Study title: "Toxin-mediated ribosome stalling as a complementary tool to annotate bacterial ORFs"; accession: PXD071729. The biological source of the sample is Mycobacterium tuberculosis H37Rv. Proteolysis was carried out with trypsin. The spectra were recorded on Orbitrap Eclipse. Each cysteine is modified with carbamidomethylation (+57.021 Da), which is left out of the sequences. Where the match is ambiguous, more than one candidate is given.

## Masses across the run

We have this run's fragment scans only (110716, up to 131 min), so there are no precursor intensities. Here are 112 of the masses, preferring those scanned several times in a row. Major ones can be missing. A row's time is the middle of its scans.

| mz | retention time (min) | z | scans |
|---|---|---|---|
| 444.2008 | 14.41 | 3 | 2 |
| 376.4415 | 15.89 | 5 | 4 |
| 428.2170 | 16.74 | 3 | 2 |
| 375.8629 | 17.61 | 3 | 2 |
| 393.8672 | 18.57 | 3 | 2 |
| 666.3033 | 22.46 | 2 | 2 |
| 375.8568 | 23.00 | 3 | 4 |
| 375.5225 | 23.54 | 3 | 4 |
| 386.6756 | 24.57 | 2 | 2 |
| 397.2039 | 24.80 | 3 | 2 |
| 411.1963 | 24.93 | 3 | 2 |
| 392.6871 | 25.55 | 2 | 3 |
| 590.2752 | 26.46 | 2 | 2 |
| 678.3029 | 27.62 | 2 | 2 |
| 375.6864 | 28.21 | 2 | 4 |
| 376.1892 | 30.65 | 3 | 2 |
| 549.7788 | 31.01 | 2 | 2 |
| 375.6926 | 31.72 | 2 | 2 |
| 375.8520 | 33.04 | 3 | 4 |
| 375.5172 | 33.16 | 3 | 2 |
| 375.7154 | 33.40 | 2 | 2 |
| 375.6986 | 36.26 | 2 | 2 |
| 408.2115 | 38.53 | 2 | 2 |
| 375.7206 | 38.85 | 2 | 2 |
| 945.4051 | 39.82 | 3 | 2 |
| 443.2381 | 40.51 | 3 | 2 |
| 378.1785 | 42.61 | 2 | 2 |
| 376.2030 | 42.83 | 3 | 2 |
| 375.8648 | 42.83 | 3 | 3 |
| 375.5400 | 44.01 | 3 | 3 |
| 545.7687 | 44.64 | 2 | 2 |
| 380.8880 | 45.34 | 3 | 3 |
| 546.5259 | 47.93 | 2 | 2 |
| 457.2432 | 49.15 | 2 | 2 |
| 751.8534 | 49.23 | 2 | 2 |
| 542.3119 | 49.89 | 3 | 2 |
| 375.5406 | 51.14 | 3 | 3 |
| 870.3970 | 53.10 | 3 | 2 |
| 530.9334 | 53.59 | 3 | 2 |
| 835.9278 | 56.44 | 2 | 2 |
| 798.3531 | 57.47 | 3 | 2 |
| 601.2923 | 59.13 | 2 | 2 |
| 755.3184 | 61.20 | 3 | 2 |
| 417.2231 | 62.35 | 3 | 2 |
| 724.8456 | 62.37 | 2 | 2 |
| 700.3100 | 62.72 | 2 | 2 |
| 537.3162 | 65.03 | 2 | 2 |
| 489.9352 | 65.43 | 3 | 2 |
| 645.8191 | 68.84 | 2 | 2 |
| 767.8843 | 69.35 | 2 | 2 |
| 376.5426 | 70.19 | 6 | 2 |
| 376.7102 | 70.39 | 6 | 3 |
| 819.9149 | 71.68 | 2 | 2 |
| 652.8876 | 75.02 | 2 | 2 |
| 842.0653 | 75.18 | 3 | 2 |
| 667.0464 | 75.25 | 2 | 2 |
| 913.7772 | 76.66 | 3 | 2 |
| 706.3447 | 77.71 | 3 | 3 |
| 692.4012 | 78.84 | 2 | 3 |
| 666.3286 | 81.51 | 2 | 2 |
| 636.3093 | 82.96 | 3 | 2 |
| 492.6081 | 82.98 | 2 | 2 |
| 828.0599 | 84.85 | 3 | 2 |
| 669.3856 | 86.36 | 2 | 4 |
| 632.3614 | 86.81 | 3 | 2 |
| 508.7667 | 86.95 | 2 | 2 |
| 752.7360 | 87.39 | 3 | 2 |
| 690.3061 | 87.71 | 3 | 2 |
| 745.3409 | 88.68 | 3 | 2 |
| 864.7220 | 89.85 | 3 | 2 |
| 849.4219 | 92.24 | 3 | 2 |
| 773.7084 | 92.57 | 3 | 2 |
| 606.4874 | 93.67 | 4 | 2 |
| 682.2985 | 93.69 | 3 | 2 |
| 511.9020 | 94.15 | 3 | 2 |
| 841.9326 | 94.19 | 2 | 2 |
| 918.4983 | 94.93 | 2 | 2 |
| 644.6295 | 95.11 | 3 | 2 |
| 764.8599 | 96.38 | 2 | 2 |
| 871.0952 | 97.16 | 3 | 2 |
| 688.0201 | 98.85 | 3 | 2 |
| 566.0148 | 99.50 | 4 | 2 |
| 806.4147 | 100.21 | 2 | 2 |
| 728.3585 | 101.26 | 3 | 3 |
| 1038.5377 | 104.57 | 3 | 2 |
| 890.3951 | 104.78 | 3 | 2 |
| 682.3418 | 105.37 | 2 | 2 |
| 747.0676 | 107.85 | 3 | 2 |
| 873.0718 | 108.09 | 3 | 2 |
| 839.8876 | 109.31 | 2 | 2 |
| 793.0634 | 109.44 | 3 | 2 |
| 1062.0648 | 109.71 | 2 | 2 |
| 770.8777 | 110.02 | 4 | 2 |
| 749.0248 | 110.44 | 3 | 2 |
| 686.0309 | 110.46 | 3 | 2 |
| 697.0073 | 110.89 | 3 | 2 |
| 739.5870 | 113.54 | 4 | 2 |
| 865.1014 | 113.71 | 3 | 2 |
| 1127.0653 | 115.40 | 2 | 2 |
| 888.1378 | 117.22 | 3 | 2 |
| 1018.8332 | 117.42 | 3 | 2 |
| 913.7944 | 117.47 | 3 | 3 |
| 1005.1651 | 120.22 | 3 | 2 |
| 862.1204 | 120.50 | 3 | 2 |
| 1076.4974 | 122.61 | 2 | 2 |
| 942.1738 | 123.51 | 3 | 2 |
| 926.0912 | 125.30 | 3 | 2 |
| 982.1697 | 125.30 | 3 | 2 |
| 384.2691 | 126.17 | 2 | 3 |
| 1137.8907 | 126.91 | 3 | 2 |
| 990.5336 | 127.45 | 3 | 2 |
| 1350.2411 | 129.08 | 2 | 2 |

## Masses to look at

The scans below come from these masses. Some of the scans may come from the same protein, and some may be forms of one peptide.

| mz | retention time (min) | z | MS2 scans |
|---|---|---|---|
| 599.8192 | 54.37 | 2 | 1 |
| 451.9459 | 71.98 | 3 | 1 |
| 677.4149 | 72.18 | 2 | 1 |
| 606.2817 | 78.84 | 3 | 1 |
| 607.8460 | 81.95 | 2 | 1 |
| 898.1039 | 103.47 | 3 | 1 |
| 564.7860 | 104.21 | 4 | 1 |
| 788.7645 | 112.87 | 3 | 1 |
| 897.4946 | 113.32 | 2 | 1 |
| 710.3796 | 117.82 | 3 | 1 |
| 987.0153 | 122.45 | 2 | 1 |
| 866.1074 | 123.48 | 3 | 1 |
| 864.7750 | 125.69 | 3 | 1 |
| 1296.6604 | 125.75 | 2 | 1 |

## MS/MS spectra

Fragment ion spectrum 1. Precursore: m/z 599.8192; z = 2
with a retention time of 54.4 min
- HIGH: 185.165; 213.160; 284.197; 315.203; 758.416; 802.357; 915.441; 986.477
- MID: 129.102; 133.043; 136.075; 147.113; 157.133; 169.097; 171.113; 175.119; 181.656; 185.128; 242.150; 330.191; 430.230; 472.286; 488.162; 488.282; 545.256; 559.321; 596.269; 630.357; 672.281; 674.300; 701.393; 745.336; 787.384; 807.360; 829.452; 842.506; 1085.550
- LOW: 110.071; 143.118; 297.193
Fragment annotation: 147.113 (y1 +K) | 315.203 (y3 +PA) | 430.230 (y4 +D) | 545.256 (y5 +D) | 674.300 (y6 +E) | 745.336 (y7 +A) | 802.357 (y8 +G) | 915.441 (y9 +L) | 986.477 (y10 +A) | 1085.550 (y11 +V) | 213.160 (b2 +IV) | 284.197 (b3 +A) | 129.102 (y1-H2O) | 297.193 (y3-H2O) | 185.165 (a2) | 143.118 (internal VA-CO) | 157.133 (internal AL-CO) | 169.097 (internal PA) | 171.113 (internal VA) | 185.128 (internal AL) | 242.150 (internal ALG)
Likeliest peptide: IVALGAEDDPAK
Probability: 99%
Protein: Glycogen phosphorylase (glgP, P9WMW1)
Likely interfering peptide: TLHDEPNCAGAAAALER [z=3] - 175.119 (y1) | 488.282 (y4) | 559.321 (y5) | 596.269 (b5) | 630.357 (y6) | 701.393 (y7) | 758.416 (y8) | 807.360 (b7) | 829.452 (y9)

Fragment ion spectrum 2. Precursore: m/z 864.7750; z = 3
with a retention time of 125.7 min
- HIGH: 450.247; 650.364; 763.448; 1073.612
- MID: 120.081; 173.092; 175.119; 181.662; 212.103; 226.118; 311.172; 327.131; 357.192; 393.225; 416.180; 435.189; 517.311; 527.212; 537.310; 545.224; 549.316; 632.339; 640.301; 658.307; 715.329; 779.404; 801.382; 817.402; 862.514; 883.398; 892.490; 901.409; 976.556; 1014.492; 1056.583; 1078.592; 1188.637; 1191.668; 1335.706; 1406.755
Fragment annotation: 175.119 (y1 +R) | 393.225 (y3 +FA) | 450.247 (y4 +G) | 549.316 (y5 +V) | 650.364 (y6 +T) | 763.448 (y7 +L) | 862.514 (y8 +V) | 976.556 (y9 +N) | 1073.612 (y10 +P) | 537.310 (y10++) | 1188.637 (y11 +D) | 1335.706 (y12 +F) | 1406.755 (y13 +A) | 416.180 (b5) | 545.224 (b6 +E) | 658.307 (b7 +L) | 715.329 (b8 +G) | 901.409 (b9 +W) | 1014.492 (b10 +I) | 1056.583 (y10-NH3) | 212.103 (b3-H2O) | 327.131 (b4-H2O) | 527.212 (b6-H2O) | 640.301 (b7-H2O) | 883.398 (b9-H2O) | 173.092 (internal AT) | 311.172 (internal PNV) | 357.192 (internal LGW) | 435.189 (internal TAFD) | 120.081 (immonium F)
Likeliest peptide: GATDAELGWIATAFDPNVLTVGFAR
Probability: 99%
Protein: Glycogen phosphorylase (glgP, P9WMW1)

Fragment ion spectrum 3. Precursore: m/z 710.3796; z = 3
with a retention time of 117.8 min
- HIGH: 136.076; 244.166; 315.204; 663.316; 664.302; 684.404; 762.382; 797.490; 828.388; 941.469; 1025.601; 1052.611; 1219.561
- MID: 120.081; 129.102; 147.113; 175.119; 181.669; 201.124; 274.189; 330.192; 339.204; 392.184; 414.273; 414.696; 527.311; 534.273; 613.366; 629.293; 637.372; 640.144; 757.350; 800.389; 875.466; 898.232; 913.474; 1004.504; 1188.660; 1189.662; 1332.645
Fragment annotation: 147.113 (y1 +K) | 244.166 (y2 +P) | 315.204 (y3 +A) | 414.273 (y4 +V) | 613.366 (y6 +QA) | 684.404 (y7 +A) | 797.490 (y8 +L) | 1025.601 (y10 +DL) | 1188.660 (y11 +Y) | 629.293 (b5) | 757.350 (b7 +AG) | 828.388 (b8 +A) | 414.696 (b8++) | 941.469 (b9 +L) | 1219.561 (b11 +YD) | 1332.645 (b12 +L) | 129.102 (y1-H2O) | 800.389 (a8) | 913.474 (a9) | 339.204 (internal AVAP) | 392.184 (internal LYD) | 136.076 (immonium Y) | 1189.662 (y11 isotope)
Likeliest peptide: RDDLEAGALYDLLAQAVAPK
Probability: 99%
Protein: Glycogen phosphorylase (glgP, P9WMW1)

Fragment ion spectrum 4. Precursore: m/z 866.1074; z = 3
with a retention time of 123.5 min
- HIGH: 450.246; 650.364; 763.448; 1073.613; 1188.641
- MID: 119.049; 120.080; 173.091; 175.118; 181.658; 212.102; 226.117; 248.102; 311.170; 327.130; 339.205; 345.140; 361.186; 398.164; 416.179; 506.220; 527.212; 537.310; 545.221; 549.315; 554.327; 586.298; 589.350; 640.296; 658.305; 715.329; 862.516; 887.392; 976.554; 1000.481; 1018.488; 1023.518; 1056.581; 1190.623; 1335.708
Compared with scan 2, this peptide measures about 4.00 Da heavier. Shared peaks include that scan's y6, y7, y8, y9, y10, y10++, y11 and y12. Moved by the same mass: scan 2's b10 to 1018.488.
Fragment annotation: 175.118 (y1 +R) | 450.246 (y4 +GFA) | 549.315 (y5 +V) | 650.364 (y6 +T) | 763.448 (y7 +L) | 862.516 (y8 +V) | 976.554 (y9 +N) | 1073.613 (y10 +P) | 537.310 (y10++) | 1188.641 (y11 +D) | 1335.708 (y12 +F) | 345.140 (b4) | 416.179 (b5 +A) | 545.221 (b6 +E) | 658.305 (b7 +L) | 715.329 (b8 +G) | 1018.488 (b10 +W(kyn)I) | 1056.581 (y10-NH3) | 212.102 (b3-H2O) | 327.130 (b4-H2O) | 398.164 (b5-H2O) | 527.212 (b6-H2O) | 640.296 (b7-H2O) | 887.392 (b9-H2O) | 1000.481 (b10-H2O) | 173.091 (internal AT) | 248.102 (internal GW(kyn)) | 311.170 (internal PNV) | 361.186 (internal LGW(kyn)) | 120.080 (immonium F)
Likeliest peptide: GATDAELGW(kyn)IATAFDPNVLTVGFAR
Probability: 90%
Protein: Glycogen phosphorylase (glgP, P9WMW1)

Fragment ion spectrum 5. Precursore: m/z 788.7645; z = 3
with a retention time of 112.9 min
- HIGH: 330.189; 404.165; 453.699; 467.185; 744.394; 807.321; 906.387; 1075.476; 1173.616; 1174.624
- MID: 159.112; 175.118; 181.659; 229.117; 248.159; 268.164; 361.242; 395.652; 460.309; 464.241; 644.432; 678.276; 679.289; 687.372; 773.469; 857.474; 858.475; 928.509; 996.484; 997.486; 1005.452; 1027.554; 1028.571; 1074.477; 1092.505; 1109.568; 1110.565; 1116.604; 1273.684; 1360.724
Fragment annotation: 175.118 (y1 +R) | 687.372 (y6) | 744.394 (y7 +G) | 857.474 (y8 +L) | 928.509 (y9 +A) | 996.484 (b10) | 1109.568 (b11 +L) | 858.475 (y8 isotope) | 997.486 (b10 isotope) | 1110.565 (b11 isotope)
Likeliest peptide: LLTDANGDPVLVEVALGDNAVLR
Probability: 90%
Protein: Glycogen phosphorylase (glgP, P9WMW1)
Likely interfering peptide: HDVDPNEVVSVGDEVEALVLTK [z=3] - 248.159 (y2) | 361.242 (y3) | 460.309 (y4) | 467.185 (b4) | 678.276 (b6) | 773.469 (y7) | 807.321 (b7) | 906.387 (b8) | 1005.452 (b9) | 1116.604 (y10) | 1173.616 (y11)

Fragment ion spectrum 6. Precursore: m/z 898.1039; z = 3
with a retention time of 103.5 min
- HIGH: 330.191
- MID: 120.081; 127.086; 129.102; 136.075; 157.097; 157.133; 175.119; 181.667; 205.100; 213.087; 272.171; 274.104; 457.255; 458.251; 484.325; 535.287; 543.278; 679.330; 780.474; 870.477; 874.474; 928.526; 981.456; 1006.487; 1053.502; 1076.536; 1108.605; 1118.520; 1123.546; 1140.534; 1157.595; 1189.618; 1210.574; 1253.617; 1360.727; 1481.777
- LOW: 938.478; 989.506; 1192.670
Fragment annotation: 175.119 (y1 +R) | 780.474 (y7) | 1192.670 (y11) | 1140.534 (y20++) | 136.075 (immonium Y)
Likeliest peptide: (pyro)-QSLTADGWQHETYPSLDPQGLPLR
Probability: 60%
Protein: Glycogen phosphorylase (glgP, P9WMW1), if the peptide is right

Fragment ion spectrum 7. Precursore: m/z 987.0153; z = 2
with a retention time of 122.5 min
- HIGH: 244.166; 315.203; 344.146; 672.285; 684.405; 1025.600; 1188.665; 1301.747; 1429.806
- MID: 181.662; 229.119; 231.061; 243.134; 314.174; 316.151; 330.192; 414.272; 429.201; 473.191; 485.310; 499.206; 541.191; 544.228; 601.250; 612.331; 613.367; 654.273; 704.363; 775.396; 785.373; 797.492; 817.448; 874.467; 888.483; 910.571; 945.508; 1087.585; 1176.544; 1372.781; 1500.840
Against scan 3, the neutral mass is about 156.10 Da lighter. Shared peaks include that scan's y2, y3, y4, y6, y7, y8, y10 and y11. Shifted by that mass: that scan's b5 to 473.191 (b4 here), b7 to 601.250 (b6 here), b8 to 672.285 (b7 here), b9 to 785.373 (b8 here), b12 to 1176.544 (b11 here).
Fragment annotation: 244.166 (y2 +PK) | 315.203 (y3 +A) | 414.272 (y4 +V) | 485.310 (y5 +A) | 613.367 (y6 +Q) | 684.405 (y7 +A) | 797.492 (y8 +L) | 910.571 (y9 +L) | 1025.600 (y10 +D) | 1188.665 (y11 +Y) | 1301.747 (y12 +L) | 1372.781 (y13 +A) | 1429.806 (y14 +G) | 1500.840 (y15 +A) | 231.061 (b2 +DD) | 344.146 (b3 +L) | 473.191 (b4 +E) | 544.228 (b5 +A) | 601.250 (b6 +G) | 672.285 (b7 +A) | 785.373 (b8 +L) | 1176.544 (b11 +YDL) | 654.273 (b7-H2O) | 316.151 (a3) | 229.119 (internal DL) | 243.134 (internal LE) | 314.174 (internal LEA) | 429.201 (internal DLEA)
Likeliest peptide: DDLEAGALYDLLAQAVAPK
Probability: 99%
Protein: Glycogen phosphorylase (glgP, P9WMW1)

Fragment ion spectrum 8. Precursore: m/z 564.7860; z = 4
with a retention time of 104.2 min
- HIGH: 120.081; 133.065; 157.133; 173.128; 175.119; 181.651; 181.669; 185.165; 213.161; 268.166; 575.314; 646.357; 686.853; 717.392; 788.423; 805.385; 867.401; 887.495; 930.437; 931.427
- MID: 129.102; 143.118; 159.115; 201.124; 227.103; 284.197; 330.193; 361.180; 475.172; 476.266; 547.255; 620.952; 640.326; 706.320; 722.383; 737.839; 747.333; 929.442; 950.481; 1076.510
Fragment annotation: 175.119 (y1 +R) | 476.266 (y4 +MGL) | 929.442 (y8) | 1076.510 (y9 +F) | 686.853 (y12++ +PAK) | 930.437 (y17++) | 213.161 (b2 +IV) | 284.197 (b3 +A) | 185.165 (a2) | 120.081 (immonium F)
Likeliest peptide: IVALGAEDDPAKFNMAHMGLR
Probability: 90%
Protein: Glycogen phosphorylase (glgP, P9WMW1)

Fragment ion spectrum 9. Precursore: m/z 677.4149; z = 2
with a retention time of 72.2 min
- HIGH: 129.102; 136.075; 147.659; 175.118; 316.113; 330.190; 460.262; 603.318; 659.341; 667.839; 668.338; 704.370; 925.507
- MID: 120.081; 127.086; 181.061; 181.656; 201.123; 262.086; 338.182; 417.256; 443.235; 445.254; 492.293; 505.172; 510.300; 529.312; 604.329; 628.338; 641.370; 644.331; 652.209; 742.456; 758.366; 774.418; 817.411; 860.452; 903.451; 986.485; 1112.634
Fragment annotation: 175.118 (y1 +R) | 742.456 (y8) | 1112.634 (y11 +QEI)
Likeliest peptide: IKQEILAGIGGVR
Probability: 85%
Protein: Glycogen phosphorylase (glgP, P9WMW1)

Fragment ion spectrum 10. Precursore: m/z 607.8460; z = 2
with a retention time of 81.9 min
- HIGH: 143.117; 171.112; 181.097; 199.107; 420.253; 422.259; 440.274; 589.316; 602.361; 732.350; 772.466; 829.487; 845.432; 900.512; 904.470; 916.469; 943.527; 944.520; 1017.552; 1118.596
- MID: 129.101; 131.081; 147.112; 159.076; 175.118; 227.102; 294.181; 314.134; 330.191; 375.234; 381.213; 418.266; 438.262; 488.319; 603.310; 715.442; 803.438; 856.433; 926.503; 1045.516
Fragment annotation: 175.118 (y1 +R) | 375.234 (y3 +SI) | 488.319 (y4 +L) | 602.361 (y5 +N) | 715.442 (y6 +L) | 772.466 (y7 +G) | 829.487 (y8 +G) | 943.527 (y9 +N) | 159.076 (b2 +SA) | 926.503 (y9-NH3) | 131.081 (a2)
Likeliest peptide: SALNGGLNLSIR
Probability: 99%
Protein: Glycogen phosphorylase (glgP, P9WMW1)
Likely interfering peptide: GLEALEAEVER [z=2] - 171.112 (b2) | 603.310 (y5) | 732.350 (y6) | 845.432 (y7) | 916.469 (y8) | 1045.516 (y9)

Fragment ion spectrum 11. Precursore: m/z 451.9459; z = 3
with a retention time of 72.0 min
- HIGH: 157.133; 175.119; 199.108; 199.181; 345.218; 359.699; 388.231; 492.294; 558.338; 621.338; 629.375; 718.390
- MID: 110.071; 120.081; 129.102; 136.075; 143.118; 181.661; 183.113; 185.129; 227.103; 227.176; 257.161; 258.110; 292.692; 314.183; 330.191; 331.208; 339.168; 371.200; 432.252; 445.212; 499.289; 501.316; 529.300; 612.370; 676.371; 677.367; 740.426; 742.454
Fragment annotation: 175.119 (y1 +R) | 331.208 (y3 +GV) | 388.231 (y4 +G) | 501.316 (y5 +I) | 558.338 (y6 +G) | 629.375 (y7 +A) | 742.454 (y8 +L) | 499.289 (b4) | 612.370 (b5 +I) | 257.161 (y2-NH3) | 314.183 (y3-NH3) | 371.200 (y4-NH3)
Likeliest peptide: IKQEILAGIGGVR
Probability: 99%
Protein: Glycogen phosphorylase (glgP, P9WMW1)

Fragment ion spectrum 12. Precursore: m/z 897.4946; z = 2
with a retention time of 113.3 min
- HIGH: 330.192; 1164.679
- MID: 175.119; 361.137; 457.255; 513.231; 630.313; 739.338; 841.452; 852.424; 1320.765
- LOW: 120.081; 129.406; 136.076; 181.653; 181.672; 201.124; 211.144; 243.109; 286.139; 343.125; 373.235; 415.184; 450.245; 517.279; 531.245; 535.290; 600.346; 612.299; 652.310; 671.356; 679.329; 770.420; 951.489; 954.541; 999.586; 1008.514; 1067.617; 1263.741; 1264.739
Fragment annotation: 175.119 (y1 +R) | 671.356 (y5) | 770.420 (y6 +V) | 841.452 (y7 +A) | 954.541 (y8 +I) | 1067.617 (y9 +L) | 1164.679 (y10 +P) | 1263.741 (y11 +V) | 1320.765 (y12 +G) | 361.137 (b4) | 531.245 (b6 +LG) | 630.313 (b7 +V) | 343.125 (b4-H2O) | 513.231 (b6-H2O) | 612.299 (b7-H2O) | 211.144 (internal PL) | 286.139 (internal DLG) | 136.076 (immonium Y) | 1264.739 (y11 isotope)
Likeliest peptide: SASDLGVPLIAVGLYYR
Probability: 99%
Protein: Glycogen phosphorylase (glgP, P9WMW1)

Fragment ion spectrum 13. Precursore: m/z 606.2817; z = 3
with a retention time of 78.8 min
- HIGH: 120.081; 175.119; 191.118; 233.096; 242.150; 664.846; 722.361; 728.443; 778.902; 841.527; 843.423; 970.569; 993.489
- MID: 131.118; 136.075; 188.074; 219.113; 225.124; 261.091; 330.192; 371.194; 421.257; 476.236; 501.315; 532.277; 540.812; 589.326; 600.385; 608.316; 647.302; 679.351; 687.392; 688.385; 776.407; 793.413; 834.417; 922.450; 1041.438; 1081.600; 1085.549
Fragment annotation: 175.119 (y1 +R) | 608.316 (y5) | 679.351 (y6 +A) | 776.407 (y7 +P) | 1041.438 (b8) | 993.489 (y9-NH3) | 647.302 (y11-NH3++) | 261.091 (b2-H2O) | 120.081 (immonium F) | 136.075 (immonium Y)
Likeliest peptide: DYVEHYYAPAAQSFR
Probability: 90%
Protein: Glycogen phosphorylase (glgP, P9WMW1)

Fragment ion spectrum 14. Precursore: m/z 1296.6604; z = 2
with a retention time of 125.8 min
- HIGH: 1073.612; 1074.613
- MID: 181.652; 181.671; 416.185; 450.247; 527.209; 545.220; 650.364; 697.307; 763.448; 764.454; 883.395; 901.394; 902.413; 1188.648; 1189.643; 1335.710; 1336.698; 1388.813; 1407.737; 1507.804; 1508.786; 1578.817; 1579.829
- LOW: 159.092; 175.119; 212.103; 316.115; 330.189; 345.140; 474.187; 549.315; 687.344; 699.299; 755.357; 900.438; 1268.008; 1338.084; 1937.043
Same neutral mass as scan 2, in a different charge state and at about the same time. The peaks in common include scan 2's y1, y4, y5, y6, y7, y10, y11 and y12.
Fragment annotation: 175.119 (y1 +R) | 450.247 (y4 +GFA) | 549.315 (y5 +V) | 650.364 (y6 +T) | 763.448 (y7 +L) | 1073.612 (y10 +PNV) | 1188.648 (y11 +D) | 1335.710 (y12 +F) | 1507.804 (y14 +TA) | 1578.817 (y15 +A) | 345.140 (b4) | 416.185 (b5 +A) | 545.220 (b6 +E) | 901.394 (b9 +LGW) | 212.103 (b3-H2O) | 527.209 (b6-H2O) | 697.307 (b8-H2O) | 883.395 (b9-H2O) | 316.115 (internal DAE) | 159.092 (immonium W) | 1189.643 (y11 isotope) | 1579.829 (y15 isotope)
Likeliest peptide: GATDAELGWIATAFDPNVLTVGFAR
Probability: 99%
Protein: Glycogen phosphorylase (glgP, P9WMW1)

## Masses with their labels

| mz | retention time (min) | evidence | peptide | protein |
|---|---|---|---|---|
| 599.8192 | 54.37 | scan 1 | IVALGAEDDPAK | glgP |
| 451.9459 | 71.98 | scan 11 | IKQEILAGIGGVR | glgP |
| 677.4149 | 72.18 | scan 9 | IKQEILAGIGGVR | glgP |
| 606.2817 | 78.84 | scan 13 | DYVEHYYAPAAQSFR | glgP |
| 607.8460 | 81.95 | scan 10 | SALNGGLNLSIR | glgP |
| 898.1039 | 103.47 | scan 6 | (pyro)-QSLTADGWQHETYPSLDPQGLPLR (uncertain) | glgP, if the peptide is right |
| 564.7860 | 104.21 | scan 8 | IVALGAEDDPAKFNMAHMGLR | glgP |
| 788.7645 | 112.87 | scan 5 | LLTDANGDPVLVEVALGDNAVLR | glgP |
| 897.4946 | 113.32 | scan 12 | SASDLGVPLIAVGLYYR | glgP |
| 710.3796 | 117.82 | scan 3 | RDDLEAGALYDLLAQAVAPK | glgP |
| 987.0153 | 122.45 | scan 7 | DDLEAGALYDLLAQAVAPK | glgP |
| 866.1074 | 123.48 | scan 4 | GATDAELGW(kyn)IATAFDPNVLTVGFAR | glgP |
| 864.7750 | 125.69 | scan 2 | GATDAELGWIATAFDPNVLTVGFAR | glgP |
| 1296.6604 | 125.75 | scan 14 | GATDAELGWIATAFDPNVLTVGFAR | glgP |

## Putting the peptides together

- Scans 1, 2, 3, 4, 5, 7, 8, 9, 10, 11, 12, 13 and 14: 10 peptides of Glycogen phosphorylase (glgP, P9WMW1). These scans cover residues 143-159, 189-211, 254-266, 364-384, 492-516, 619-630, 658-677 and 713-727 of its 863 residues. Scan 6 may belong here too.